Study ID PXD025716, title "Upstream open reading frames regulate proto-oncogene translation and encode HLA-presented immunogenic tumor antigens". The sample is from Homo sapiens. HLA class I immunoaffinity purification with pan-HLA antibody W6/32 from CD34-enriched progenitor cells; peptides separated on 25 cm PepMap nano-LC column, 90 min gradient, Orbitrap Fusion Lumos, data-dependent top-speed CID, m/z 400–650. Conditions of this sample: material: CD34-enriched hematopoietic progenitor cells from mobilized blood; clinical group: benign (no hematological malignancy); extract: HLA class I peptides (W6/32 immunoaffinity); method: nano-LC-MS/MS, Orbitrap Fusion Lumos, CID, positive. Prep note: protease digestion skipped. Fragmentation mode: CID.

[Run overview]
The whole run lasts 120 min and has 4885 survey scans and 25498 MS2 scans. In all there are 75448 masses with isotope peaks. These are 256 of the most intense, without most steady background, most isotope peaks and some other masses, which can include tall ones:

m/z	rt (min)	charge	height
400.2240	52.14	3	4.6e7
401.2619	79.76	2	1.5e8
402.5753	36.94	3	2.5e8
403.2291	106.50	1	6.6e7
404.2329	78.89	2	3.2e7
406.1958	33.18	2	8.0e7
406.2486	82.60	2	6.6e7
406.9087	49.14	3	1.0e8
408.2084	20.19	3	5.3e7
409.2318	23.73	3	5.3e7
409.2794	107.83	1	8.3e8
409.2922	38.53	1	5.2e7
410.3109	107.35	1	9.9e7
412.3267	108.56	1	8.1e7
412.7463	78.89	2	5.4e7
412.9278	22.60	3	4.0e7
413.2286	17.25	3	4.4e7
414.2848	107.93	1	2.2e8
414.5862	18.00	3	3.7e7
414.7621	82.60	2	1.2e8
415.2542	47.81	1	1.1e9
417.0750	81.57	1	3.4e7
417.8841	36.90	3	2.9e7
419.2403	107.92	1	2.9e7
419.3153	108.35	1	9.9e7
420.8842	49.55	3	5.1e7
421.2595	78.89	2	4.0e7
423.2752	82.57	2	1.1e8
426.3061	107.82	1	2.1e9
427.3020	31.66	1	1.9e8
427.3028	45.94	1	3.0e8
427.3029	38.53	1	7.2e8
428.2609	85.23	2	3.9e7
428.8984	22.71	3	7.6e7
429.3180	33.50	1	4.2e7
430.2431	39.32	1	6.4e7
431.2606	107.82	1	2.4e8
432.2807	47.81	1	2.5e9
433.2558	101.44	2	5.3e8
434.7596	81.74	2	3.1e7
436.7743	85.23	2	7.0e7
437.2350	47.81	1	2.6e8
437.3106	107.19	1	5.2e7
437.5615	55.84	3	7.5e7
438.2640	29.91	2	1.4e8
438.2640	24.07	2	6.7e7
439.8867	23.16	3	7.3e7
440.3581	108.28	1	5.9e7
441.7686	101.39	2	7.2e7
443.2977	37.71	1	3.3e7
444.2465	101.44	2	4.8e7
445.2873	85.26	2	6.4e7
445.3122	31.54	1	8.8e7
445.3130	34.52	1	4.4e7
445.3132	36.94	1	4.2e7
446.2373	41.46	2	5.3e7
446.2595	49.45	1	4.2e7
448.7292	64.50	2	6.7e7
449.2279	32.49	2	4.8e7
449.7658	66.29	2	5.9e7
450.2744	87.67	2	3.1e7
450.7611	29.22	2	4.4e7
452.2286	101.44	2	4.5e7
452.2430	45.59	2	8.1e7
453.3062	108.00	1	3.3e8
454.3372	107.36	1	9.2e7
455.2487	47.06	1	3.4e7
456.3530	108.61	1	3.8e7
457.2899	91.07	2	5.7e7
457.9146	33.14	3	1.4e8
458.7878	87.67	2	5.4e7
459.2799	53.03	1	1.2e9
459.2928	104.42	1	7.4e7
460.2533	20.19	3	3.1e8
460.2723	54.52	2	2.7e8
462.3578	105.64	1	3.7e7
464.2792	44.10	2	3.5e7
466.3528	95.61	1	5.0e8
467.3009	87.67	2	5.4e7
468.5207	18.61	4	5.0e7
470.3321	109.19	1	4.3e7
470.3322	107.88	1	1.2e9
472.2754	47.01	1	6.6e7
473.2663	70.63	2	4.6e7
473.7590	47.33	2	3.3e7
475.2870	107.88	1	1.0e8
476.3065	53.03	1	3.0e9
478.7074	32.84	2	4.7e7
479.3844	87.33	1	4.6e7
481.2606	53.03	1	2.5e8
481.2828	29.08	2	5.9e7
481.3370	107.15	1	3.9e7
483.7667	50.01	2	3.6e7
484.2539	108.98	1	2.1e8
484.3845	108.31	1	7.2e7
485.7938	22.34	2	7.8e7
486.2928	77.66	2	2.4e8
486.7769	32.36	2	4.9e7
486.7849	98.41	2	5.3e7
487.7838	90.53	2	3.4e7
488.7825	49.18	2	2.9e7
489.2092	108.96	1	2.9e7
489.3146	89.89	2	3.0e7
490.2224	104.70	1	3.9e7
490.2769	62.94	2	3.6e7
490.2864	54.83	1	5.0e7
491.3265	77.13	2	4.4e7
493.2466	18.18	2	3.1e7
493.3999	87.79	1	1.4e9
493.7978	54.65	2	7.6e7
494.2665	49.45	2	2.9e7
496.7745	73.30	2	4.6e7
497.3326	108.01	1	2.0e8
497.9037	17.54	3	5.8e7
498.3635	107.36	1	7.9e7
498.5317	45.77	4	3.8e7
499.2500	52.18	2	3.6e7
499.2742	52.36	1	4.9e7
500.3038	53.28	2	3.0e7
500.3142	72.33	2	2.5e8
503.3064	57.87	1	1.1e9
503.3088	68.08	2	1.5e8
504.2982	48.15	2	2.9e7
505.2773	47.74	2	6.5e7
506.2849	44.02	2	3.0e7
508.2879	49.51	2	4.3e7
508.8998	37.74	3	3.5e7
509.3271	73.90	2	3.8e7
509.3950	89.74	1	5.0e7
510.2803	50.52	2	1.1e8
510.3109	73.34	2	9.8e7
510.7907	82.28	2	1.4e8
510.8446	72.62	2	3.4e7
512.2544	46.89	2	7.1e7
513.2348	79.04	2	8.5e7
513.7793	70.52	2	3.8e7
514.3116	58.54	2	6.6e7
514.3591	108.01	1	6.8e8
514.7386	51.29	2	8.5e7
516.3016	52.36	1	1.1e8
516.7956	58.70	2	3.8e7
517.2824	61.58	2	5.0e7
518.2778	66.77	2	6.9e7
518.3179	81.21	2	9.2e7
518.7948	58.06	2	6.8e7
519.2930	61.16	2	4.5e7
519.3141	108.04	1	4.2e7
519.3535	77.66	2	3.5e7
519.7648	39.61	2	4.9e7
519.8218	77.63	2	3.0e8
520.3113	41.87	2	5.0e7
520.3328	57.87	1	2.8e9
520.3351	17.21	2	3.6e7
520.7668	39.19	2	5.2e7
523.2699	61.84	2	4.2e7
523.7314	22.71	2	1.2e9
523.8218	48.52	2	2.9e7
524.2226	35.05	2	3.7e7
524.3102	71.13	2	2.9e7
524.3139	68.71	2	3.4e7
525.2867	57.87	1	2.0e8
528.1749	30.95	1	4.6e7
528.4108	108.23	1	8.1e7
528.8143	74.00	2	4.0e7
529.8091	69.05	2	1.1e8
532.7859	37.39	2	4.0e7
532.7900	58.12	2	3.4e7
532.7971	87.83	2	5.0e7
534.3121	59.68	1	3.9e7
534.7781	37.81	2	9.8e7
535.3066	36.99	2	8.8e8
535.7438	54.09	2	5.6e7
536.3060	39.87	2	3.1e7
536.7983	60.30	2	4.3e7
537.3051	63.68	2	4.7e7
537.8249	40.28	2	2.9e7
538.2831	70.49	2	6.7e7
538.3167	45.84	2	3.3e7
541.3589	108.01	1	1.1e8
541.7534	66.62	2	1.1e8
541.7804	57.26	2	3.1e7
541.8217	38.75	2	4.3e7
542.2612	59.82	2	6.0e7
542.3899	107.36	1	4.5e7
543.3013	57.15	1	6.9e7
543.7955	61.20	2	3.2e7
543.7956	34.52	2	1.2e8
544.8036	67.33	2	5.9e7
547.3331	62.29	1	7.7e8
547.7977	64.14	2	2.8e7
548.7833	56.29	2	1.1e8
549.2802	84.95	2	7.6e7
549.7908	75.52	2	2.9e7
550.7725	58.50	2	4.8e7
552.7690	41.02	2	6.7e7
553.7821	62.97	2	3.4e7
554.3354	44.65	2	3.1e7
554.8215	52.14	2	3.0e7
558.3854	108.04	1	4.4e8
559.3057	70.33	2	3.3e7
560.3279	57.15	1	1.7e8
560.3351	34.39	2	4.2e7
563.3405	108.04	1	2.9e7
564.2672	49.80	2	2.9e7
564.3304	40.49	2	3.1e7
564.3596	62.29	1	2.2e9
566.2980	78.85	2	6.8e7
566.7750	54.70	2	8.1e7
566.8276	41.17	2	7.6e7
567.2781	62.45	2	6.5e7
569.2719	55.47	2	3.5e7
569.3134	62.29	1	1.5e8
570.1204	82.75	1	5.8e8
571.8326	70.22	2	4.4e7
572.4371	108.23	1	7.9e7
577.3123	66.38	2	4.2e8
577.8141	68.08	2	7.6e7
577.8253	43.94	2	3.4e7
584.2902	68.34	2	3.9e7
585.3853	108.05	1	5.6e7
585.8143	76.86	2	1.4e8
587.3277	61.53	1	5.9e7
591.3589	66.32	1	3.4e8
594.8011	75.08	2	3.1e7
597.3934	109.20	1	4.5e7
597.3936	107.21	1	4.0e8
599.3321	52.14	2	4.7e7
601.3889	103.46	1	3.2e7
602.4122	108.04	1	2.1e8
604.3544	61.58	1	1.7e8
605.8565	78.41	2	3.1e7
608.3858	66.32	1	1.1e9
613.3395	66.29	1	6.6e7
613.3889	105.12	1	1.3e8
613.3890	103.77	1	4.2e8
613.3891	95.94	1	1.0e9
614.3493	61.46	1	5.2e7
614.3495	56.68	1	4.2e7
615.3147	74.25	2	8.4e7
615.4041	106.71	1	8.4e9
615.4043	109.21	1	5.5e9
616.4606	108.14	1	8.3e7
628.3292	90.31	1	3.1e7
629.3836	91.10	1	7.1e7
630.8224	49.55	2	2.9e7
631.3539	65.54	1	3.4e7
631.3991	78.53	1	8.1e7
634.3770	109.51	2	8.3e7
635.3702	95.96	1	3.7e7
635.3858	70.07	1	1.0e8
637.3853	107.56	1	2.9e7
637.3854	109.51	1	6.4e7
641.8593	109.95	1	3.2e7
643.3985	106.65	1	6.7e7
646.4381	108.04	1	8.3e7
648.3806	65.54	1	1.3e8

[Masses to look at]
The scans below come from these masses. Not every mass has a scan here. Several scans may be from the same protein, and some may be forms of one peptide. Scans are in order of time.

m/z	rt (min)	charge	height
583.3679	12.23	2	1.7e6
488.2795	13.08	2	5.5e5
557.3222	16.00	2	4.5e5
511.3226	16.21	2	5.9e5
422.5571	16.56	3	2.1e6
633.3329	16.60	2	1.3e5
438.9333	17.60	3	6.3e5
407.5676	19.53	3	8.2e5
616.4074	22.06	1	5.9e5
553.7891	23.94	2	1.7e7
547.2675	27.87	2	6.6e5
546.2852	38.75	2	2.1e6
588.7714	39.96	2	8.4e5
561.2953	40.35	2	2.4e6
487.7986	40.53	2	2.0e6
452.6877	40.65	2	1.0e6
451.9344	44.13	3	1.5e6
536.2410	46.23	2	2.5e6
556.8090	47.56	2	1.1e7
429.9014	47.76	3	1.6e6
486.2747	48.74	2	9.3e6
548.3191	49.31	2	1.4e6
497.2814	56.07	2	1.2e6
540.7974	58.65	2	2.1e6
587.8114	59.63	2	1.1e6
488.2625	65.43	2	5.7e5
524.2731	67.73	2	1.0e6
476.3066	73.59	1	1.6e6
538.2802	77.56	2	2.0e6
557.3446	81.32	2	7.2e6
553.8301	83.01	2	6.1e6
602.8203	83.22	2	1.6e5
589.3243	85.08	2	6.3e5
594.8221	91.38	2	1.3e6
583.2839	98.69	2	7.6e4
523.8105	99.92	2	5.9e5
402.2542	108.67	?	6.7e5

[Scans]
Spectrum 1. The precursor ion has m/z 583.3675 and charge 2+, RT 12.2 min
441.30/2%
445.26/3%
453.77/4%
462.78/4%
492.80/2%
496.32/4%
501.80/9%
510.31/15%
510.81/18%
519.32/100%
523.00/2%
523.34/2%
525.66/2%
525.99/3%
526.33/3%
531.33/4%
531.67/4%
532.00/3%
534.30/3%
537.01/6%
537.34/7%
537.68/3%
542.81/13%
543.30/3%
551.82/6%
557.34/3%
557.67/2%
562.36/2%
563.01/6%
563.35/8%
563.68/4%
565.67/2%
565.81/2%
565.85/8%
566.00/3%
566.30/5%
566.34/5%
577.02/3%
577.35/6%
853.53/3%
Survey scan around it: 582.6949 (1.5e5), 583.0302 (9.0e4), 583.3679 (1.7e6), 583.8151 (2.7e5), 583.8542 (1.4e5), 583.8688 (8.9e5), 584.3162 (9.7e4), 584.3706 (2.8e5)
Proposed peptides:
1. RRKQHSLLK (prob. 90%)
From: Small ribosomal subunit protein uS19 (RPS15, P62841)
Assignments: 441.30 -> b3, 445.26 -> b7-NH3²⁺, 453.77 -> b7²⁺, 496.32 -> y8-H2O²⁺, 501.80 -> b8-NH3²⁺, 510.31 -> b8²⁺, 853.53 -> y7

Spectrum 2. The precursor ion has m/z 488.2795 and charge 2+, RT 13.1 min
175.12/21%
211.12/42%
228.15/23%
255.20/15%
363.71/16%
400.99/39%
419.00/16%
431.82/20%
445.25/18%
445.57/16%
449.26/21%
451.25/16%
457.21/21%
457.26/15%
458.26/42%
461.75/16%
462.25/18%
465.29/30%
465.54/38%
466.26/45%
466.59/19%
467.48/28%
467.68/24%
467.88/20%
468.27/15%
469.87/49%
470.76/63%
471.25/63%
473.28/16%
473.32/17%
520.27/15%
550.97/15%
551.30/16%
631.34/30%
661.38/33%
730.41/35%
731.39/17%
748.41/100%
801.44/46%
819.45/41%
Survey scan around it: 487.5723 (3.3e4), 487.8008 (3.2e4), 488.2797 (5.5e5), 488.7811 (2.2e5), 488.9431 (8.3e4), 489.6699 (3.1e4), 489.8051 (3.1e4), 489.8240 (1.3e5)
Proposed peptides:
1. ARSGMKIGR (prob. 99%)
From: Small ribosomal subunit protein uS11 (RPS14, P62263)
Assignments: 175.12 -> y1, 211.12 -> b2-NH3, 228.15 -> b2, 363.71 -> b7-H2O²⁺, 473.32 -> y4, 631.34 -> b6, 661.38 -> y6, 730.41 -> y7-H2O, 731.39 -> y7-NH3, 748.41 -> y7, 801.44 -> b8

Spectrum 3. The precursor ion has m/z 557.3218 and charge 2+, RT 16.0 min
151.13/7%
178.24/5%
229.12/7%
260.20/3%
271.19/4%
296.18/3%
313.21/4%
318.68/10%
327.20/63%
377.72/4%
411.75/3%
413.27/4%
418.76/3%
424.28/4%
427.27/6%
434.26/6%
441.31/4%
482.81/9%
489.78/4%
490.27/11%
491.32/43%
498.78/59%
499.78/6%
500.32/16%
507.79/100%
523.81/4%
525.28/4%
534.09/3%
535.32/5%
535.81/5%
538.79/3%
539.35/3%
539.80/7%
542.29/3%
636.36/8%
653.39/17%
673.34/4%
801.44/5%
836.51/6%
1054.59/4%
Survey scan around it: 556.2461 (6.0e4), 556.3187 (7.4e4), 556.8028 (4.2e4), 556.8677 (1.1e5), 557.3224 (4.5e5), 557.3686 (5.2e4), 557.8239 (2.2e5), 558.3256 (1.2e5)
Proposed peptides:
1. RRKPDTIEV (prob. 99%)
From: Ezrin (EZR, P15311) (or a close relative)
Assignments: 229.12 -> y2-H2O, 296.18 -> b2-NH3, 313.21 -> b2, 318.68 -> b5-NH3²⁺, 327.20 -> b5²⁺, 377.72 -> b6²⁺, 424.28 -> b3-NH3, 434.26 -> b7²⁺, 441.31 -> b3, 489.78 -> b8-H2O²⁺, 490.27 -> b8-NH3²⁺, 498.78 -> b8²⁺, 636.36 -> b5-NH3, 653.39 -> b5, 673.34 -> y6, 801.44 -> y7

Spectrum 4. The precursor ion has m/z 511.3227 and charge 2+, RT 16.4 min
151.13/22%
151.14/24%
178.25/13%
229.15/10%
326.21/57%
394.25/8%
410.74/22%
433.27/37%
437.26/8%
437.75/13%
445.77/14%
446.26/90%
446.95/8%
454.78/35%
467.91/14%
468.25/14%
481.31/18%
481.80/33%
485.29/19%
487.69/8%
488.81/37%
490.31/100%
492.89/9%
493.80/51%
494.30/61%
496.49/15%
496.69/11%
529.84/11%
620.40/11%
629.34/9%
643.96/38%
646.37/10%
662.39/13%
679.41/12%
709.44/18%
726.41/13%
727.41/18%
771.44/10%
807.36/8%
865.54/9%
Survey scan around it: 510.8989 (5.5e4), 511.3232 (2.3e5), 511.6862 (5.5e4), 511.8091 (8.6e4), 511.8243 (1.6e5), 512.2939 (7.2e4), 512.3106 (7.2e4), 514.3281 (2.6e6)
Proposed peptides:
1. RRARGVPPL (prob. 99%)
From: GPI-anchor transamidase component PIGT (PIGT, Q969N2)
Assignments: 229.15 -> y2, 326.21 -> y3, 433.27 -> y8²⁺, 437.26 -> b8-NH3²⁺, 445.77 -> b8²⁺, 679.41 -> b6-NH3, 709.44 -> y7, 865.54 -> y8

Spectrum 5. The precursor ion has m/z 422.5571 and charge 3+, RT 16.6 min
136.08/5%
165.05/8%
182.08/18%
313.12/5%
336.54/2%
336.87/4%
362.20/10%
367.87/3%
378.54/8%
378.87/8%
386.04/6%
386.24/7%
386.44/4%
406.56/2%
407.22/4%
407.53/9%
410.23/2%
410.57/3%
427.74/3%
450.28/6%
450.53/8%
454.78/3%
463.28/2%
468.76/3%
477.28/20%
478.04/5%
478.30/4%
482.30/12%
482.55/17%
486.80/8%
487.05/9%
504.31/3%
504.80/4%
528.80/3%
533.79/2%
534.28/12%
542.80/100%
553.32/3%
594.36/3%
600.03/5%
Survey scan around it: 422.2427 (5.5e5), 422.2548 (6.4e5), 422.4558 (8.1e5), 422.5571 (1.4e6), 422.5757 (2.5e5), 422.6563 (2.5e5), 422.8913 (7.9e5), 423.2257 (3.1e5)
Proposed peptides:
1. KRFRHEVMY (prob. 90%)
From: Ubiquitin carboxyl-terminal hydrolase 20 (USP20, Q9Y2K6)
Assignments: 136.08 -> immonium Y, 182.08 -> y1, 313.12 -> y2, 427.74 -> b6²⁺, 468.76 -> b7-NH3²⁺, 477.28 -> b7²⁺, 533.79 -> b8-H2O²⁺, 534.28 -> b8-NH3²⁺, 542.80 -> b8²⁺

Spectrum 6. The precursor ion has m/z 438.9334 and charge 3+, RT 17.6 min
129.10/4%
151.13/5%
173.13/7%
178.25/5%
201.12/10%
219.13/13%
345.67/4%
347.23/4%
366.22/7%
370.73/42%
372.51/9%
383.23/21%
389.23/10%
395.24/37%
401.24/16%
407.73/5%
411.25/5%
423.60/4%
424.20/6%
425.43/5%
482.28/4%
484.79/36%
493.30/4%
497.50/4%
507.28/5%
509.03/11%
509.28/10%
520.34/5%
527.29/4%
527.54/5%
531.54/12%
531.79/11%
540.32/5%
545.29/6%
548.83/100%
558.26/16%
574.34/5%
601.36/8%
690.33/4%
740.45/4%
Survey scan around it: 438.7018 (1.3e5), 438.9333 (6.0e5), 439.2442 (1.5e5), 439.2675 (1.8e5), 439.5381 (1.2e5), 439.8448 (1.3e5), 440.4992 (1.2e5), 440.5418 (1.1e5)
Proposed peptides:
1. RRIKADVEKSL (prob. 90%)
From: SWI/SNF-related matrix-associated actin-dependent regulator of chromatin subfamily A member 5 (SMARCA5, O60264)
Assignments: 201.12 -> y2-H2O, 219.13 -> y2, 347.23 -> y3, 370.73 -> b6²⁺, 484.79 -> b8²⁺, 540.32 -> b9-NH3²⁺, 548.83 -> b9²⁺, 740.45 -> b6

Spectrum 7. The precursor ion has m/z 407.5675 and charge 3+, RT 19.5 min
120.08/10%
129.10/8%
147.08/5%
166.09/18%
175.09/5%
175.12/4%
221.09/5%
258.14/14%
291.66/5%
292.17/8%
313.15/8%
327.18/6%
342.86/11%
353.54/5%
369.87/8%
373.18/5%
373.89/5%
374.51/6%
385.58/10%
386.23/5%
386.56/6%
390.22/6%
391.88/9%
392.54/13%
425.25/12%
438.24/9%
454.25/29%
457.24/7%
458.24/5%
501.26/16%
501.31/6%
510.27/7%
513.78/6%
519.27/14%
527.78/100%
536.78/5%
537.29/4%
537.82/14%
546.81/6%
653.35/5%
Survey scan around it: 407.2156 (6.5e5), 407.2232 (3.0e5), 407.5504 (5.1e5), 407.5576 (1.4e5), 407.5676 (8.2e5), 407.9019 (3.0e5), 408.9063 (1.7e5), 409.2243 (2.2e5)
Proposed peptides:
1. KRWQAIYKQ (prob. 75%)
From: Calpain small subunit 1 (CAPNS1, P04632), if the peptide is right
Assignments: 147.08 -> y1, 291.66 -> b4-NH3²⁺, 327.18 -> b5-NH3²⁺, 438.24 -> y3, 454.25 -> b3-NH3, 537.82 -> b8²⁺, 653.35 -> b5-NH3

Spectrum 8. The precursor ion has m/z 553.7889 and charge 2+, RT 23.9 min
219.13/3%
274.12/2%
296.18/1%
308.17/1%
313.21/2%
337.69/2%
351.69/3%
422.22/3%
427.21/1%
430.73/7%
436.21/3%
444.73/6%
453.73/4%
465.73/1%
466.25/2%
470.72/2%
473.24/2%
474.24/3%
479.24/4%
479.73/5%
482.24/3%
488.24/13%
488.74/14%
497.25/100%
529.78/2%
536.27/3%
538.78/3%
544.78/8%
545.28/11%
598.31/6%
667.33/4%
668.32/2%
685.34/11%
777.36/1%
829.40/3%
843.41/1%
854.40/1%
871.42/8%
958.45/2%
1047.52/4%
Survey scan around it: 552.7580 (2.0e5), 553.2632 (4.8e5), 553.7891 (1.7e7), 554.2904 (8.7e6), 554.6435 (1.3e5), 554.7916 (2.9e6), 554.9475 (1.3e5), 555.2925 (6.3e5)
Proposed peptides:
1. RRSSQSWSL (prob. 99%)
From: WASH complex subunit 2C (WASHC2C, Q9Y4E1) (or a close relative)
Assignments: 219.13 -> y2, 296.18 -> b2-NH3, 308.17 -> b5²⁺, 313.21 -> b2, 351.69 -> b6²⁺, 436.21 -> b7-NH3²⁺, 444.73 -> b7²⁺, 479.24 -> b8-H2O²⁺, 479.73 -> b8-NH3²⁺, 488.24 -> b8²⁺, 544.78 -> p-H2O²⁺, 545.28 -> p-NH3²⁺, 598.31 -> b5-NH3, 685.34 -> b6-NH3, 871.42 -> b7-NH3, 958.45 -> b8-NH3

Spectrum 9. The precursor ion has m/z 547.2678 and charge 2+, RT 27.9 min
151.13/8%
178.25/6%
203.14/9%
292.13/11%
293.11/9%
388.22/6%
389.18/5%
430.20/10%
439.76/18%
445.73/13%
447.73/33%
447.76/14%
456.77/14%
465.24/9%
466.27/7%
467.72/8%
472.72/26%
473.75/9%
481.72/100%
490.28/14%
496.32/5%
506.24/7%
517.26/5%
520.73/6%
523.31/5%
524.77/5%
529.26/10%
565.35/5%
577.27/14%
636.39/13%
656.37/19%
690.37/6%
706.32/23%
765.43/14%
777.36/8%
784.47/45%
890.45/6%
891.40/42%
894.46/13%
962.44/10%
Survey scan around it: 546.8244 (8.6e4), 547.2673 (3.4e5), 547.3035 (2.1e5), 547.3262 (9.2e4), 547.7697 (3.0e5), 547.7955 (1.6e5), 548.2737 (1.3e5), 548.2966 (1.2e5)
Proposed peptides:
1. GRYEAEGQAL (prob. 99%)
From: Protein bicaudal D homolog 2 (BICD2, Q8TD16)
Assignments: 203.14 -> y2, 293.11 -> int(YE), 388.22 -> y4, 472.72 -> b9-H2O²⁺, 481.72 -> b9²⁺, 506.24 -> b4, 517.26 -> y5, 577.27 -> b5, 706.32 -> b6, 891.40 -> b8, 962.44 -> b9

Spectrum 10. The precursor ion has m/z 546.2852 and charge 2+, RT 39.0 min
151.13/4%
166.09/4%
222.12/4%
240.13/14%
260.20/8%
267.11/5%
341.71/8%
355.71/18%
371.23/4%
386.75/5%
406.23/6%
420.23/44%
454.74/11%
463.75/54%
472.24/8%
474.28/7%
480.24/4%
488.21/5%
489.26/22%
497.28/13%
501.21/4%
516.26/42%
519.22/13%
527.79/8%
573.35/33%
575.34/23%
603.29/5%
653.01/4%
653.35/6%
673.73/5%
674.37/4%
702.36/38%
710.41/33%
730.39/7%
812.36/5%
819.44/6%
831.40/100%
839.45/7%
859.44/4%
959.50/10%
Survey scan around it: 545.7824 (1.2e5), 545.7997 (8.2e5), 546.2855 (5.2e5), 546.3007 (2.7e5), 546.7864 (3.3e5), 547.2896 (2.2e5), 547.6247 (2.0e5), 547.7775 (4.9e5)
Proposed peptides:
1. GRFLVHESF (prob. 99%)
From: FLYWCH-type zinc finger-containing protein 1 (FLYWCH1, Q4VC44)
Assignments: 166.09 -> y1, 355.71 -> b6²⁺, 420.23 -> b7²⁺, 454.74 -> b8-H2O²⁺, 463.75 -> b8²⁺, 474.28 -> b4, 501.21 -> y4-H2O, 519.22 -> y4, 573.35 -> b5, 710.41 -> b6, 839.45 -> b7
Probably mixed in: RMLDSVEKL, 2+, precursor 545.80. Ions: 260.20 -> y2, 516.26 -> b4, 575.34 -> y5, 603.29 -> b5, 702.36 -> b6, 831.40 -> b7, 959.50 -> b8

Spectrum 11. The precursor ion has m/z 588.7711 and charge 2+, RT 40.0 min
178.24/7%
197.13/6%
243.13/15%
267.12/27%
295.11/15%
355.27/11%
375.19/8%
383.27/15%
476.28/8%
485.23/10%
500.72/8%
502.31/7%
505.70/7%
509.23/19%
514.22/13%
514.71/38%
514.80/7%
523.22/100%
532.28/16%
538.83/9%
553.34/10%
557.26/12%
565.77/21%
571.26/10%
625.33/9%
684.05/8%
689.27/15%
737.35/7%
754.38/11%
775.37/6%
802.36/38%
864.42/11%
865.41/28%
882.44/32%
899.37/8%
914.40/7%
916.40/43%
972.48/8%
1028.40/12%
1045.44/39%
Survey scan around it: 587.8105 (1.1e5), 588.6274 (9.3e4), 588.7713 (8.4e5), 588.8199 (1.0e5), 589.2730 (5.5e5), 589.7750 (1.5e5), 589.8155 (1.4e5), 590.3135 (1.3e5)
Proposed peptides:
1. MYQEHINEI (prob. 99%)
From: DNA polymerase epsilon catalytic subunit A (POLE, Q07864)
Assignments: 243.13 -> y2-H2O, 267.12 -> a2, 295.11 -> b2, 375.19 -> y3, 514.22 -> b8-H2O²⁺, 514.71 -> b8-NH3²⁺, 523.22 -> b8²⁺, 625.33 -> y5, 689.27 -> b5, 737.35 -> y6-NH3, 754.38 -> y6, 802.36 -> b6, 864.42 -> y7-H2O, 865.41 -> y7-NH3, 882.44 -> y7, 899.37 -> b7-NH3, 916.40 -> b7, 1045.44 -> b8

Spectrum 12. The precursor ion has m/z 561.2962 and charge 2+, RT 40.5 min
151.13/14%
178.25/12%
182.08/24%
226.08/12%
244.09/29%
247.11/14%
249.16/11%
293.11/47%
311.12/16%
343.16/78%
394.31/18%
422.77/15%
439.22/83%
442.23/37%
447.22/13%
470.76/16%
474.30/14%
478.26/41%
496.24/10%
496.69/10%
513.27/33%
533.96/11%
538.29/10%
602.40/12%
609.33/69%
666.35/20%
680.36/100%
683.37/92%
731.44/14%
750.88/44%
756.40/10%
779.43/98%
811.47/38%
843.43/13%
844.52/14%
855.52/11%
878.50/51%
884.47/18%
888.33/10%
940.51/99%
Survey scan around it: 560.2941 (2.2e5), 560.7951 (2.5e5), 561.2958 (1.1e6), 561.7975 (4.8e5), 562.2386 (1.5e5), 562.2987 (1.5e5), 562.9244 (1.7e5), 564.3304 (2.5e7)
Proposed peptides:
1. NEVVAGIKEY (prob. 99%)
From: Mortality factor 4-like protein 1 (MORF4L1, Q9UBU8) (or a close relative)
Assignments: 182.08 -> y1, 226.08 -> b2-H2O, 244.09 -> b2, 293.11 -> y2-H2O, 311.12 -> y2, 343.16 -> b3, 439.22 -> y3, 442.23 -> b4, 470.76 -> b9²⁺, 496.24 -> b5-NH3, 513.27 -> b5, 609.33 -> y5, 666.35 -> b7-NH3, 680.36 -> y6, 683.37 -> b7, 779.43 -> y7, 811.47 -> b8, 878.50 -> y8, 940.51 -> b9

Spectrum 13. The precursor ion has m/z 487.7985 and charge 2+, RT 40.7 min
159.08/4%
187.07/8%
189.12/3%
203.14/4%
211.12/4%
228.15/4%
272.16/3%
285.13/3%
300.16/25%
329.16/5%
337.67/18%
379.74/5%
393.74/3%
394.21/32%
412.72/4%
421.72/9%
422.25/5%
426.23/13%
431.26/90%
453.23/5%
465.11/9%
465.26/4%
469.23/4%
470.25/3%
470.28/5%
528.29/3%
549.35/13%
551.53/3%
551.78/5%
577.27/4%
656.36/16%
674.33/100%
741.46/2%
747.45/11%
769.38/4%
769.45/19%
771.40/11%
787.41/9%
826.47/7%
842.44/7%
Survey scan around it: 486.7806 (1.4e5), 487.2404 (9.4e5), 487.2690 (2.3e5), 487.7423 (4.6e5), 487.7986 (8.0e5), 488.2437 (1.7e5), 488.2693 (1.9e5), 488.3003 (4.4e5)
Proposed peptides:
1. ARARFALGL (prob. 90%)
From: 6-phosphogluconolactonase (PGLS, O95336)
Assignments: 189.12 -> y2, 211.12 -> b2-NH3, 228.15 -> b2, 393.74 -> b7²⁺, 422.25 -> b8²⁺, 656.36 -> b6-NH3, 747.45 -> y7, 769.45 -> b7-NH3, 826.47 -> b8-NH3

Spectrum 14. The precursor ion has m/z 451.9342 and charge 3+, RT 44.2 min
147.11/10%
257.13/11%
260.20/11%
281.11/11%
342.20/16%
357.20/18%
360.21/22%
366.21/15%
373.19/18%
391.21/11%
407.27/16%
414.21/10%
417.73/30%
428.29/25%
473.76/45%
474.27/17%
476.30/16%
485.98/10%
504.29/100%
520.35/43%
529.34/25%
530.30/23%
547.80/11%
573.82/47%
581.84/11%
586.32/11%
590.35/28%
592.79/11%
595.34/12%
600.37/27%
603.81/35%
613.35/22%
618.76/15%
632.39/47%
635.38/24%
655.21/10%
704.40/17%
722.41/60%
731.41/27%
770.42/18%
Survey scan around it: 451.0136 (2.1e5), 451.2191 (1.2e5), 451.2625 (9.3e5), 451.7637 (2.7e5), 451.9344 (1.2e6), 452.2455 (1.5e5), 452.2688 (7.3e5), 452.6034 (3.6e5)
Proposed peptides:
1. SRFLKSDLFLK (prob. 99%)
From: Regulator of G-protein signaling 10 (RGS10, O43665)
Assignments: 147.11 -> y1, 260.20 -> y2, 360.21 -> b6²⁺, 391.21 -> b3, 407.27 -> y3, 417.73 -> b7²⁺, 474.27 -> b8²⁺, 476.30 -> a4, 504.29 -> b4, 520.35 -> y4, 547.80 -> b9²⁺, 595.34 -> b10-H2O²⁺, 632.39 -> b5, 635.38 -> y5, 704.40 -> y6-H2O, 722.41 -> y6
Probably mixed in: GLMATPAKL, 2+, precursor 451.26. Ions: 373.19 -> b4, 428.29 -> y4, 529.34 -> y5, 600.37 -> y6, 731.41 -> y7, 770.42 -> b8

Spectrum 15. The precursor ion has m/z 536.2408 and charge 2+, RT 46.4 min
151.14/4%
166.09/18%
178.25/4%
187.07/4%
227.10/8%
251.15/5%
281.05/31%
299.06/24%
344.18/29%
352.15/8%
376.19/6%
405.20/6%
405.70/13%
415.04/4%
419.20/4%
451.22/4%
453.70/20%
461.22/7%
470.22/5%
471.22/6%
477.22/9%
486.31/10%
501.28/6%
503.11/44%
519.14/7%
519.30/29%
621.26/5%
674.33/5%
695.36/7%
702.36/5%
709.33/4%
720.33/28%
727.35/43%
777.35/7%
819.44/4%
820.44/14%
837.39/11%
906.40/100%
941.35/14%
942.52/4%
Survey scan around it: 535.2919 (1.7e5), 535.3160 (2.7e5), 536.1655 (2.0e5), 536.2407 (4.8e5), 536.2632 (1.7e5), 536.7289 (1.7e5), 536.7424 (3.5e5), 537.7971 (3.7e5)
Proposed peptides:
1. RFDSDVGEF (prob. 99%)
From: HLA class II histocompatibility antigen, DP beta 1 chain (HLA-DPB1, P04440) (or a close relative)
Assignments: 166.09 -> y1, 352.15 -> y3, 419.20 -> b3, 451.22 -> y4, 453.70 -> b8²⁺, 621.26 -> b5, 720.33 -> b6, 777.35 -> b7, 906.40 -> b8

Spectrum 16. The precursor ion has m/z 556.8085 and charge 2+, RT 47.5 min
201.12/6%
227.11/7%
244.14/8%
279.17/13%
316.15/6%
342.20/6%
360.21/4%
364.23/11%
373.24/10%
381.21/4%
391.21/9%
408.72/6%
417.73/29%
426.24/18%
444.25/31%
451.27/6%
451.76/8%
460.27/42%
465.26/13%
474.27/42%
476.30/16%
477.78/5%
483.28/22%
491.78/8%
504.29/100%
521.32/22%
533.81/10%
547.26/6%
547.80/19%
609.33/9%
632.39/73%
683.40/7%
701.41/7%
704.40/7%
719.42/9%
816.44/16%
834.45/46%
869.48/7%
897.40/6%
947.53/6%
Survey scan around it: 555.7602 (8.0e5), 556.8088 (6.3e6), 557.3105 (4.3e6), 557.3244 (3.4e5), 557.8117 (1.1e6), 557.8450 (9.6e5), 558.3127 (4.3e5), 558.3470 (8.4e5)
Compared with scan 14, this peptide measures about 241.18 Da lighter. The peaks in common include that scan's b3, b4, b5, b6²⁺, b7²⁺ and b8²⁺. Shifted by that mass: scan 14's y4 to 279.17 (y2 here).
Proposed peptides:
1. SRFLKSDLF (prob. 99%)
From: Regulator of G-protein signaling 10 (RGS10, O43665)
Assignments: 227.11 -> b2-NH3, 244.14 -> b2, 279.17 -> y2, 316.15 -> int(SDL), 360.21 -> b6²⁺, 391.21 -> b3, 408.72 -> b7-H2O²⁺, 417.73 -> b7²⁺, 426.24 -> y7-H2O²⁺, 444.25 -> int(LKSD), 465.26 -> b8-H2O²⁺, 474.27 -> b8²⁺, 476.30 -> a4, 504.29 -> b4, 547.80 -> p-H2O²⁺, 609.33 -> y5, 632.39 -> b5, 701.41 -> b6-H2O, 704.40 -> y6-H2O, 719.42 -> b6, 816.44 -> b7-H2O, 834.45 -> b7, 869.48 -> y7, 947.53 -> b8

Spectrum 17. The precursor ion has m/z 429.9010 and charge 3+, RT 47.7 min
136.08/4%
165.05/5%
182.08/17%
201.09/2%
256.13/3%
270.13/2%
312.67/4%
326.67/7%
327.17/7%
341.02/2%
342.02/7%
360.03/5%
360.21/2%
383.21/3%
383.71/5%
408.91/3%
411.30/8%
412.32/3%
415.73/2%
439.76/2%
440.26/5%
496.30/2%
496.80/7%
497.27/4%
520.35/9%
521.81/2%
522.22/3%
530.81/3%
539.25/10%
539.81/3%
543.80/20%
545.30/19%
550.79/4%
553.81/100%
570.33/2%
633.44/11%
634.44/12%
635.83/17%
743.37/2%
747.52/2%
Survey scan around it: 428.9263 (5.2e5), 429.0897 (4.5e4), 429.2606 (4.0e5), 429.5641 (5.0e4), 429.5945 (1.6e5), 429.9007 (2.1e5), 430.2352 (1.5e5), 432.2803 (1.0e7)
Proposed peptides:
1. QRFLERYIY (prob. 95%)
From: HLA class II histocompatibility antigen, DP beta 1 chain (HLA-DPB1, P04440)
Assignments: 136.08 -> immonium Y, 182.08 -> y1, 497.27 -> b7²⁺, 545.30 -> b8-NH3²⁺, 553.81 -> b8²⁺, 743.37 -> y5

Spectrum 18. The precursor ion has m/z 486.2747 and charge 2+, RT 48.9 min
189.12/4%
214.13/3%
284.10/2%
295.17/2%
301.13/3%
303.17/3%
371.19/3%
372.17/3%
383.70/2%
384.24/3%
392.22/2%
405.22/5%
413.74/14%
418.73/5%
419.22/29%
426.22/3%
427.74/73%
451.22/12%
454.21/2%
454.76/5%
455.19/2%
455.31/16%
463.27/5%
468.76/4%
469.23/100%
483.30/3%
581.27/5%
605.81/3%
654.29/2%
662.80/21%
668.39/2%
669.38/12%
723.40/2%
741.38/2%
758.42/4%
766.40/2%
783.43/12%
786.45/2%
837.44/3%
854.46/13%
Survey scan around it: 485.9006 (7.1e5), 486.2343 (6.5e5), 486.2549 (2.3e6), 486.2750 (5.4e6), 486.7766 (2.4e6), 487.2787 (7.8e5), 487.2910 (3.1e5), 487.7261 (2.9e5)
Proposed peptides:
1. GRIGVWNAV (prob. 99%)
From: SH3KBP1-binding protein 1 (SHKBP1, Q8TBC3)
Assignments: 189.12 -> y2, 214.13 -> b2, 301.13 -> int(WN), 303.17 -> y3, 372.17 -> int(WNA), 383.70 -> b7-NH3²⁺, 384.24 -> b4, 392.22 -> b7²⁺, 418.73 -> b8-H2O²⁺, 419.22 -> b8-NH3²⁺, 427.74 -> b8²⁺, 455.31 -> a5, 483.30 -> b5, 669.38 -> b6, 758.42 -> y7, 766.40 -> b7-NH3, 783.43 -> b7, 837.44 -> b8-NH3, 854.46 -> b8

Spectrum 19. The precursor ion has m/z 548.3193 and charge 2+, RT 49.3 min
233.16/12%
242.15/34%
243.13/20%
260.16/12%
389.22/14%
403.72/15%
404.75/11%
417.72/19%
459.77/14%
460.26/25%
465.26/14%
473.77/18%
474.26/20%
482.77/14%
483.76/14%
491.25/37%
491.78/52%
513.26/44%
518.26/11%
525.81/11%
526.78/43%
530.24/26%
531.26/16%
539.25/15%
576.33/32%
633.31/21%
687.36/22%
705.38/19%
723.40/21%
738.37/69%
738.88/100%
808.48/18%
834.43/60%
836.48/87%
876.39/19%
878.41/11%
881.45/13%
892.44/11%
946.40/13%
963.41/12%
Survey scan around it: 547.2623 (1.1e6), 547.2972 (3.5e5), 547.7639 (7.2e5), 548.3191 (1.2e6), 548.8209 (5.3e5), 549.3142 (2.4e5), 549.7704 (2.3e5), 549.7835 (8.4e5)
Proposed peptides:
1. SRFGKFIQL (prob. 99%)
From: Unconventional myosin-XIX (MYO19, Q96H55)
Assignments: 242.15 -> y2-H2O, 243.13 -> y2-NH3, 260.16 -> y2, 389.22 -> int(FIQ), 473.77 -> b8-H2O²⁺, 474.26 -> b8-NH3²⁺, 482.77 -> b8²⁺, 576.33 -> b5, 705.38 -> b6-H2O, 723.40 -> b6, 808.48 -> a7, 836.48 -> b7

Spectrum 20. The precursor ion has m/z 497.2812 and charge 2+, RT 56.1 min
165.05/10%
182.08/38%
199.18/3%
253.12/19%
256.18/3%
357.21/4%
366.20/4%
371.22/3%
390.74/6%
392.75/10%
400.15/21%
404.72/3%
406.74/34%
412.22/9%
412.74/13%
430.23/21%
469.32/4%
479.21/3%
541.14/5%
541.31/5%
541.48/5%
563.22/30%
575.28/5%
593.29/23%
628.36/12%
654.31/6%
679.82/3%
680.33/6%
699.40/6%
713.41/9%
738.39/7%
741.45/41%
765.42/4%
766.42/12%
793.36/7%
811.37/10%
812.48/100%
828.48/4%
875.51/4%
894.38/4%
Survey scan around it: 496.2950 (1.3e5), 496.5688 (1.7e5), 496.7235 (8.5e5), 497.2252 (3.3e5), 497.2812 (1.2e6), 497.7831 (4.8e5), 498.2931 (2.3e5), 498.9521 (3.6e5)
Proposed peptides:
1. VRIGAMLAY (prob. 99%)
From: Mortality factor 4-like protein 1 (MORF4L1, Q9UBU8) (or a close relative)
Assignments: 182.08 -> y1, 253.12 -> y2, 256.18 -> b2, 366.20 -> y3, 371.22 -> b7²⁺, 406.74 -> b8²⁺, 628.36 -> b6, 738.39 -> y7, 741.45 -> b7, 812.48 -> b8
Probably mixed in: AASSIYSMY, 2+, precursor 496.72. Ions: 400.15 -> y3, 430.23 -> b5, 563.22 -> y4, 593.29 -> b6, 680.33 -> b7, 811.37 -> b8

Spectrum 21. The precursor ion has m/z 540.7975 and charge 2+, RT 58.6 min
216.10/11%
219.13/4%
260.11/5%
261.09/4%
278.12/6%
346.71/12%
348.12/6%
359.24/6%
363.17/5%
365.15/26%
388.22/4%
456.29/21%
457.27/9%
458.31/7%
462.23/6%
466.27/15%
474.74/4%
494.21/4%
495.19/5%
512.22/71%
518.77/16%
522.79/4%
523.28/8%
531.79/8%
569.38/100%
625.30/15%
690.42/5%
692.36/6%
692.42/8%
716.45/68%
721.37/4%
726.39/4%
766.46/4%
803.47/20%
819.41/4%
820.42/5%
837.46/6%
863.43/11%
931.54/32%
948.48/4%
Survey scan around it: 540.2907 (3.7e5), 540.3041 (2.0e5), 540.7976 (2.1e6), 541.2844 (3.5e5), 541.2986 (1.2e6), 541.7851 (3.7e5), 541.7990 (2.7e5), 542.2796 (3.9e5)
Proposed peptides:
1. SRVLIFSQM (prob. 99%)
From: SWI/SNF-related matrix-associated actin-dependent regulator of chromatin subfamily A member 5 (SMARCA5, O60264) (or a close relative)
Assignments: 216.10 -> int(SQ), 260.11 -> y2-H2O, 261.09 -> y2-NH3, 278.12 -> y2, 348.12 -> y3-NH3, 363.17 -> int(FSQ), 365.15 -> y3, 456.29 -> b4, 457.27 -> b8-H2O²⁺, 466.27 -> b8²⁺, 494.21 -> y4-H2O, 495.19 -> y4-NH3, 512.22 -> y4, 531.79 -> p-H2O²⁺, 569.38 -> b5, 625.30 -> y5, 716.45 -> b6, 803.47 -> b7, 837.46 -> y7, 931.54 -> b8

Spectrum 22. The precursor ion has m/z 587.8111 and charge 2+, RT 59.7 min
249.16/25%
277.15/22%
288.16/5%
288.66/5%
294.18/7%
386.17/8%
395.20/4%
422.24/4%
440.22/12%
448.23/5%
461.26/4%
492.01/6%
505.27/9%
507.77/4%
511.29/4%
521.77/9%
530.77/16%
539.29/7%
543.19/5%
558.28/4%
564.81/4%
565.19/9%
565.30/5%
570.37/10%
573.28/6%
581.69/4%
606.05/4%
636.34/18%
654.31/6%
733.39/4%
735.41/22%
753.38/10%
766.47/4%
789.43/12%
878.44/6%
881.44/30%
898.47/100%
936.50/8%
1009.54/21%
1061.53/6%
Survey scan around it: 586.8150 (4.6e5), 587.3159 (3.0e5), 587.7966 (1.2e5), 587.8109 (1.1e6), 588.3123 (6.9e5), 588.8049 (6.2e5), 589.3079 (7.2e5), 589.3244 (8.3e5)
Proposed peptides:
1. IYYVDVQKF (prob. 99%)
From: SH3KBP1-binding protein 1 (SHKBP1, Q8TBC3)
Assignments: 249.16 -> a2, 277.15 -> b2, 294.18 -> y2, 422.24 -> y3, 440.22 -> b3, 505.27 -> b8²⁺, 511.29 -> a4, 539.29 -> b4, 636.34 -> y5, 654.31 -> b5, 735.41 -> y6, 753.38 -> b6, 881.44 -> b7, 898.47 -> y7, 1009.54 -> b8, 1061.53 -> y8

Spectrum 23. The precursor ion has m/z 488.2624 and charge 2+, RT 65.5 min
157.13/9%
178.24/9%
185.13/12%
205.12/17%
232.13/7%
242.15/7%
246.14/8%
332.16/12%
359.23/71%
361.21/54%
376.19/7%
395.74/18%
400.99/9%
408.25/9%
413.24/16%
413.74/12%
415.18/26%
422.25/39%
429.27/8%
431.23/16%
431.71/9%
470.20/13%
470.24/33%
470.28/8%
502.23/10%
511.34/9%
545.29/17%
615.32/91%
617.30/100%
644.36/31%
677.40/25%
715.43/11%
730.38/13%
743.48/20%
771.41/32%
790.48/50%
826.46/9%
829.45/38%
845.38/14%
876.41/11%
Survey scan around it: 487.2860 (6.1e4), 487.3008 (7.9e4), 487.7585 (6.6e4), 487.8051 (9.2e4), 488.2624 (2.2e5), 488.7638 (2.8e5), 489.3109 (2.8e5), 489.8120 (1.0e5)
Proposed peptides:
1. TVMVGELVGA (prob. 99%)
From: Nucleolar protein 58 (NOP58, Q9Y2X3)
Assignments: 246.14 -> y3, 332.16 -> b3, 359.23 -> y4, 431.23 -> b4, 470.24 -> b5-H2O, 545.29 -> y6, 617.30 -> b6, 644.36 -> y7, 730.38 -> b7, 829.45 -> b8

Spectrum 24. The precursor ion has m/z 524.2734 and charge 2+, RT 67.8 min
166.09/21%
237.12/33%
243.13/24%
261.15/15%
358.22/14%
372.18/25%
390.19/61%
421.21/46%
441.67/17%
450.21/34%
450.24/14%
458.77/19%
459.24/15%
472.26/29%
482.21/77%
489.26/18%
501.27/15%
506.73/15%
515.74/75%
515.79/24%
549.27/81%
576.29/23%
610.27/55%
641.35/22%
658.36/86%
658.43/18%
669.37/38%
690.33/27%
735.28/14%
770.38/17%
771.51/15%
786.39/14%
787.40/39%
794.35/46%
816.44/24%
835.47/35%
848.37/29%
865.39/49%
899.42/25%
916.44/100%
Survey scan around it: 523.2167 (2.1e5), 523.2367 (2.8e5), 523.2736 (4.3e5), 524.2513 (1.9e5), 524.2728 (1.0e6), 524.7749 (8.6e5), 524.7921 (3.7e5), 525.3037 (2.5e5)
Proposed peptides:
1. IMLNSVEEI (prob. 99%)
From: Protein THEMIS (THEMIS, Q8N1K5)
Assignments: 243.13 -> y2-H2O, 261.15 -> y2, 358.22 -> b3, 372.18 -> y3-H2O, 390.19 -> y3, 472.26 -> b4, 489.26 -> y4, 576.29 -> y5, 658.36 -> b6, 690.33 -> y6, 770.38 -> b7-NH3, 786.39 -> y7-NH3, 787.40 -> b7, 899.42 -> b8-NH3, 916.44 -> b8

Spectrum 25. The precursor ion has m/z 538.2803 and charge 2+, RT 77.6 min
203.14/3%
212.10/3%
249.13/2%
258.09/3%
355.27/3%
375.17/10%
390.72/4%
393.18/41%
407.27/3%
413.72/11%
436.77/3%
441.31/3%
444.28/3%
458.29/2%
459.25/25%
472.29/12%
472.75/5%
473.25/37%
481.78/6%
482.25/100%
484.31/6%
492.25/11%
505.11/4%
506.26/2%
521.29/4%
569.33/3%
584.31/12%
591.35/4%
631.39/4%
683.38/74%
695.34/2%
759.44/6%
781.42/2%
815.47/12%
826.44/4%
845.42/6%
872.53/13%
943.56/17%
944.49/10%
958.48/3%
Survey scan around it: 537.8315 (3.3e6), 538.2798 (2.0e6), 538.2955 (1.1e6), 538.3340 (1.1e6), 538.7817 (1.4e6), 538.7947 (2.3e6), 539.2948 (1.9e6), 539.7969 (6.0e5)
Proposed peptides:
1. ILPEMVGSMV (prob. 90%)
From: Small ribosomal subunit protein uS19 (RPS15, P62841)
Assignments: 249.13 -> y2, 375.17 -> y4-H2O, 393.18 -> y4, 492.25 -> y5, 584.31 -> b5, 683.38 -> b6, 958.48 -> b9
Probably mixed in: KLLEFQLAL, 2+, precursor 537.83. Ions: 203.14 -> y2, 355.27 -> b3, 444.28 -> y4, 484.31 -> b4, 591.35 -> y5, 759.44 -> b6, 872.53 -> b7, 943.56 -> b8

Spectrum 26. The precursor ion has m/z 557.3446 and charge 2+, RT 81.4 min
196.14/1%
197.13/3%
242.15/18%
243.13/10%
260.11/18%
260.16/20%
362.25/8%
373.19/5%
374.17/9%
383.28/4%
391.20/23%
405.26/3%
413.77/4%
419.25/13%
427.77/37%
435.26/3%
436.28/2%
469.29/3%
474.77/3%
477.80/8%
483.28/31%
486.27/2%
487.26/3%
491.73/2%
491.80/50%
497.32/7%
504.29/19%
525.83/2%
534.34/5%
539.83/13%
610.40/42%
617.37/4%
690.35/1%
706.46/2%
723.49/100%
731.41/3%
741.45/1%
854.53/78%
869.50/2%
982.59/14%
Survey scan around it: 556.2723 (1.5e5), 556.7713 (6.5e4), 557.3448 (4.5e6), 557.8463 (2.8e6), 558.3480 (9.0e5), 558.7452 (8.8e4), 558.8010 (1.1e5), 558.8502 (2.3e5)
Proposed peptides:
1. RLLNILMQL (prob. 99%)
From: SWI/SNF-related matrix-associated actin-dependent regulator of chromatin subfamily A member 5 (SMARCA5, O60264) (or a close relative)
Assignments: 242.15 -> y2-H2O, 243.13 -> y2-NH3, 260.11 -> int(MQ), 260.16 -> y2, 362.25 -> b6²⁺, 373.19 -> y3-H2O, 374.17 -> y3-NH3, 383.28 -> b3, 391.20 -> y3, 419.25 -> b7-NH3²⁺, 427.77 -> b7²⁺, 483.28 -> b8-NH3²⁺, 486.27 -> y4-H2O, 487.26 -> y4-NH3, 491.80 -> b8²⁺, 497.32 -> b4, 504.29 -> y4, 610.40 -> b5, 617.37 -> y5, 706.46 -> b6-NH3, 723.49 -> b6, 731.41 -> y6, 854.53 -> b7, 982.59 -> b8

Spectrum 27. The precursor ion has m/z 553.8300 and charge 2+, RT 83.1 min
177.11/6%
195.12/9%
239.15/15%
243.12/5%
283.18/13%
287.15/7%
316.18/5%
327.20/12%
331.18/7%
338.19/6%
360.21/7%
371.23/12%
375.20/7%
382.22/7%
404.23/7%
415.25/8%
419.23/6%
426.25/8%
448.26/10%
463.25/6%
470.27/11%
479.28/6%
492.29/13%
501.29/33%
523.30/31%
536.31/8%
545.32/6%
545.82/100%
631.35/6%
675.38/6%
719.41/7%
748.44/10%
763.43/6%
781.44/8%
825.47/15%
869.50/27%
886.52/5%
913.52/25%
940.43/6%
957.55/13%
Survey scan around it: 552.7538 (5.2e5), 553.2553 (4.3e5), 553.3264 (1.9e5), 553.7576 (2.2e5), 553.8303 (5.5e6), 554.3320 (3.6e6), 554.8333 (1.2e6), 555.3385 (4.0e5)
Proposed peptides: no peptide assigned

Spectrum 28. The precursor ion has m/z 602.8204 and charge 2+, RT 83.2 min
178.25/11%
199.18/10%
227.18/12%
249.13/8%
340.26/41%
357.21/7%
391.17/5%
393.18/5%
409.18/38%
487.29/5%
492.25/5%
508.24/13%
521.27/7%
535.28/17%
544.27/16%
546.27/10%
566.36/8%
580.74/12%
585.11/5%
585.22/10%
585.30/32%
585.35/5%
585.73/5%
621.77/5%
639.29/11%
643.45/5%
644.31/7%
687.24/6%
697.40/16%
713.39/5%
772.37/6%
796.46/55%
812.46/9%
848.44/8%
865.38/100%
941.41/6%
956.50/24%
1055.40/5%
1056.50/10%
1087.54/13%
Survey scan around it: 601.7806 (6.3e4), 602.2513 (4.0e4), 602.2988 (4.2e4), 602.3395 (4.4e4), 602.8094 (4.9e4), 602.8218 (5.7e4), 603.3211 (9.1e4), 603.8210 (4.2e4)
Against scan 25, the neutral mass is about 129.08 Da heavier. The peaks in common include scan 25's y2, y4 and y5. Moved by the same mass: scan 25's b5 to 713.39 (b6 here), b6 to 812.46 (b7 here).
Proposed peptides:
1. IILPEM(ox)VGSMV (prob. 60%)
2. IILPEMVGSM(ox)V (prob. 40%)
From: Small ribosomal subunit protein uS19 (RPS15, P62841)
Assignments, assuming the first: 199.18 -> a2, 227.18 -> b2, 249.13 -> y2, 340.26 -> b3, 391.17 -> int(M(ox)VGS), 393.18 -> y4, 492.25 -> y5, 566.36 -> b5, 639.29 -> y6, 713.39 -> b6, 812.46 -> b7, 865.38 -> y8

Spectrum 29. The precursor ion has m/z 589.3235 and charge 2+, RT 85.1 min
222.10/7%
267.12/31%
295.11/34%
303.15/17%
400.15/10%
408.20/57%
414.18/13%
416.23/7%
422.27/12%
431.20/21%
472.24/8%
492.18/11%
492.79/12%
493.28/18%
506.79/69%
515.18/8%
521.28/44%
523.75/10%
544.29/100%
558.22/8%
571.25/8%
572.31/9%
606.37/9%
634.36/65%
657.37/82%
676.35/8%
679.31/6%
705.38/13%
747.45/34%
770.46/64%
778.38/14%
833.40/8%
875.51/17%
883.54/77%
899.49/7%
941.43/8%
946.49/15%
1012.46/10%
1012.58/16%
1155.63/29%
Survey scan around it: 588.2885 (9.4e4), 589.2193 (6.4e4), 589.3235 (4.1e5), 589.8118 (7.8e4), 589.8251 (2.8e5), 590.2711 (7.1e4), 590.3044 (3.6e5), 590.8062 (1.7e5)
Proposed peptides:
1. MYLLILQHF (prob. 99%)
From: Nucleotide-binding oligomerization domain-containing protein 2 (NOD2, Q9HC29)
Assignments: 267.12 -> a2, 295.11 -> b2, 303.15 -> y2, 408.20 -> b3, 414.18 -> y3-NH3, 431.20 -> y3, 493.28 -> a4, 506.79 -> b8²⁺, 521.28 -> b4, 544.29 -> y4, 606.37 -> a5, 634.36 -> b5, 657.37 -> y5, 747.45 -> b6, 770.46 -> y6, 875.51 -> b7, 883.54 -> y7

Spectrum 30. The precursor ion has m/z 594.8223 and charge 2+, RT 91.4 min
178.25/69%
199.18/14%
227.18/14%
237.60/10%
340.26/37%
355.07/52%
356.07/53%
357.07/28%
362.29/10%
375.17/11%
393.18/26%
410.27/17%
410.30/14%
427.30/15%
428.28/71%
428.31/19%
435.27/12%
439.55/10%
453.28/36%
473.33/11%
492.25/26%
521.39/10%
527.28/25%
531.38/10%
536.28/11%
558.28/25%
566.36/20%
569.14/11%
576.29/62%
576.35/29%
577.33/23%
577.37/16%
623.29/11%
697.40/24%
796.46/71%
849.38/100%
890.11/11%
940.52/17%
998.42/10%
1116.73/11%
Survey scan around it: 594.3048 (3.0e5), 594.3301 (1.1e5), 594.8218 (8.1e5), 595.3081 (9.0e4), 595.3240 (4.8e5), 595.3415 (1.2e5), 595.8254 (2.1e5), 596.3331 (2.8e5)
Relative to scan 25, the neutral mass is about 113.08 Da heavier. Recurring here: that scan's y4 and y5. Shifted by that mass: scan 25's b5 to 697.40 (b6 here), b6 to 796.46 (b7 here).
Proposed peptides:
1. IILPEMVGSMV (prob. 99%)
From: Small ribosomal subunit protein uS19 (RPS15, P62841)
Assignments: 199.18 -> a2, 227.18 -> b2, 340.26 -> b3, 375.17 -> y4-H2O, 393.18 -> y4, 492.25 -> y5, 566.36 -> b5, 623.29 -> y6, 697.40 -> b6, 796.46 -> b7, 849.38 -> y8, 940.52 -> b9

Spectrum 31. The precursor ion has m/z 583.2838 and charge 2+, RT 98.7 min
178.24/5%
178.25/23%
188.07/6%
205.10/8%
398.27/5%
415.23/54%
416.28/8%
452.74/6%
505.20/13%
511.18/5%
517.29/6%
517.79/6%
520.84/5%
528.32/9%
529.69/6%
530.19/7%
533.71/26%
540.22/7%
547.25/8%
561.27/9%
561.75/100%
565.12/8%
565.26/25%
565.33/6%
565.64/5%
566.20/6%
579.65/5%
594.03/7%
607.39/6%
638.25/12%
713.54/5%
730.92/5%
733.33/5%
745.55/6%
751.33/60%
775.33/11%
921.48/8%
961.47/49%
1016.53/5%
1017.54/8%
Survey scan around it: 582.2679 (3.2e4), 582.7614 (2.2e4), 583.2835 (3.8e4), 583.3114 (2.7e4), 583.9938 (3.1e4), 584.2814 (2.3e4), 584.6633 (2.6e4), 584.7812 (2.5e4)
Proposed peptides:
1. MYIDDLPIW (prob. 90%)
From: Transmembrane 9 superfamily member 3 (TM9SF3, Q9HD45)
Assignments: 205.10 -> y1, 415.23 -> y3, 528.32 -> y4, 638.25 -> b5, 733.33 -> b6-H2O, 751.33 -> b6, 961.47 -> b8

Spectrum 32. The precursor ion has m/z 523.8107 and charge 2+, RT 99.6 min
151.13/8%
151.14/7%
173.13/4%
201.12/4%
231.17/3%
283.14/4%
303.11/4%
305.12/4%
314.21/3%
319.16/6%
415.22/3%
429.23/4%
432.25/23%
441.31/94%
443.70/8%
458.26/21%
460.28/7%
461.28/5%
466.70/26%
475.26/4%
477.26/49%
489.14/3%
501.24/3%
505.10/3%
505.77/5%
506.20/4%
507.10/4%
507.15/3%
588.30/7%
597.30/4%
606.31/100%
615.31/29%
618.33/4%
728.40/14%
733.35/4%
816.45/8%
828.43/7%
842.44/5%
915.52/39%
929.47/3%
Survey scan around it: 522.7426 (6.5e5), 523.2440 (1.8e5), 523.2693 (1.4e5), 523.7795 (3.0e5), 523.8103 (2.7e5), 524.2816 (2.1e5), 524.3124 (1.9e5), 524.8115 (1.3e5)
Proposed peptides:
1. TYLDIPLVI (prob. 90%)
From: Ubiquitin carboxyl-terminal hydrolase 47 (USP47, Q96K76)
Assignments: 231.17 -> y2, 441.31 -> y4, 588.30 -> b5-H2O, 606.31 -> b5, 816.45 -> b7, 915.52 -> b8
Probably mixed in: SIIDWLNSV, 2+, precursor 523.78. Ions: 201.12 -> b2, 314.21 -> b3, 319.16 -> y3, 429.23 -> b4, 432.25 -> y4, 615.31 -> b5, 618.33 -> y5, 728.40 -> b6, 733.35 -> y6, 842.44 -> b7, 929.47 -> b8

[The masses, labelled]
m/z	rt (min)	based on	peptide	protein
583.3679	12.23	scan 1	RRKQHSLLK	RPS15
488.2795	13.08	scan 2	ARSGMKIGR	RPS14
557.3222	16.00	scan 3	RRKPDTIEV	EZR (or a close relative)
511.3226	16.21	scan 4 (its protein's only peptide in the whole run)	RRARGVPPL	PIGT (rests on one peptide)
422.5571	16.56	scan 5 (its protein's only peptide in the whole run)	KRFRHEVMY	USP20 (rests on one peptide)
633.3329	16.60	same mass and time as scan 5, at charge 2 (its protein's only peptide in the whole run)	KRFRHEVMY	USP20 (rests on one peptide)
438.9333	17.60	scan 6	RRIKADVEKSL	SMARCA5
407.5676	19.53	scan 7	KRWQAIYKQ (uncertain)	CAPNS1, if the peptide is right
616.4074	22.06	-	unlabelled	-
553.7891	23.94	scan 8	RRSSQSWSL	WASHC2C (or a close relative)
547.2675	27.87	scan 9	GRYEAEGQAL	BICD2
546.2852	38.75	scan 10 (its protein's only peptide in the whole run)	GRFLVHESF	FLYWCH1 (rests on one peptide)
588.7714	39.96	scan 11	MYQEHINEI	POLE
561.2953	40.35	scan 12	NEVVAGIKEY	MORF4L1 (or a close relative)
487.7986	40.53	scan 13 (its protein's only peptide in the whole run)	ARARFALGL	PGLS (rests on one peptide)
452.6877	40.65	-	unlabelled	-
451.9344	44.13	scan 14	SRFLKSDLFLK	RGS10
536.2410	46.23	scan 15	RFDSDVGEF	HLA-DPB1 (or a close relative)
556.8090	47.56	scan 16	SRFLKSDLF	RGS10
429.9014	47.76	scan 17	QRFLERYIY	HLA-DPB1
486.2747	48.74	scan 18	GRIGVWNAV	SHKBP1
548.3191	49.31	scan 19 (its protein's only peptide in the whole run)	SRFGKFIQL	MYO19 (rests on one peptide)
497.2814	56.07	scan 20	VRIGAMLAY	MORF4L1 (or a close relative)
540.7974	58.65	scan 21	SRVLIFSQM	SMARCA5 (or a close relative)
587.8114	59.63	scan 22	IYYVDVQKF	SHKBP1
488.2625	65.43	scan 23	TVMVGELVGA	NOP58
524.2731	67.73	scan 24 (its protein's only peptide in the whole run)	IMLNSVEEI	THEMIS (rests on one peptide)
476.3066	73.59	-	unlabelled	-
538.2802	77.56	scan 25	ILPEMVGSMV	RPS15
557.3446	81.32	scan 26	RLLNILMQL	SMARCA5 (or a close relative)
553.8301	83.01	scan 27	probably a PEG-type polymer or detergent, in a series 44.026 Da apart in neutral mass	-
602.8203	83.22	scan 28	IILPEM(ox)VGSMV (site uncertain)	RPS15
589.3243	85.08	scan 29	MYLLILQHF	NOD2
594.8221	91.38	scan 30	IILPEMVGSMV	RPS15
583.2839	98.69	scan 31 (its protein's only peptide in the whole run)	MYIDDLPIW	TM9SF3 (rests on one peptide)
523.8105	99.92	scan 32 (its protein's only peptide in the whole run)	TYLDIPLVI	USP47 (rests on one peptide)
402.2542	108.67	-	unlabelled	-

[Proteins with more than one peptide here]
- Scans 1, 25, 28 and 30: 3 peptides of Small ribosomal subunit protein uS19 (RPS15, P62841). These scans cover residues 50-58 and 84-94 of its 145 residues.
- Scans 6, 21 and 26: 3 peptides of SWI/SNF-related matrix-associated actin-dependent regulator of chromatin subfamily A member 5 (SMARCA5, O60264). These scans cover residues 394-404, 445-453 and 500-508 of its 1052 residues. 2 of the peptides could also come from a close relative.
- Scans 12 and 20: 2 peptides of Mortality factor 4-like protein 1 (MORF4L1, Q9UBU8). These scans cover residues 254-263 and 307-315 of its 362 residues. Each could also come from a close relative.
- Scans 14 and 16: 2 peptides of Regulator of G-protein signaling 10 (RGS10, O43665). These scans cover residues 144-154 of its 181 residues.
- Scans 15 and 17: 2 peptides of HLA class II histocompatibility antigen, DP beta 1 chain (HLA-DPB1, P04440). These scans cover residues 51-59 and 66-74 of its 258 residues. 1 of the peptides could also come from a close relative.
- Scans 18 and 22: 2 peptides of SH3KBP1-binding protein 1 (SHKBP1, Q8TBC3). These scans cover residues 307-315 and 346-354 of its 707 residues.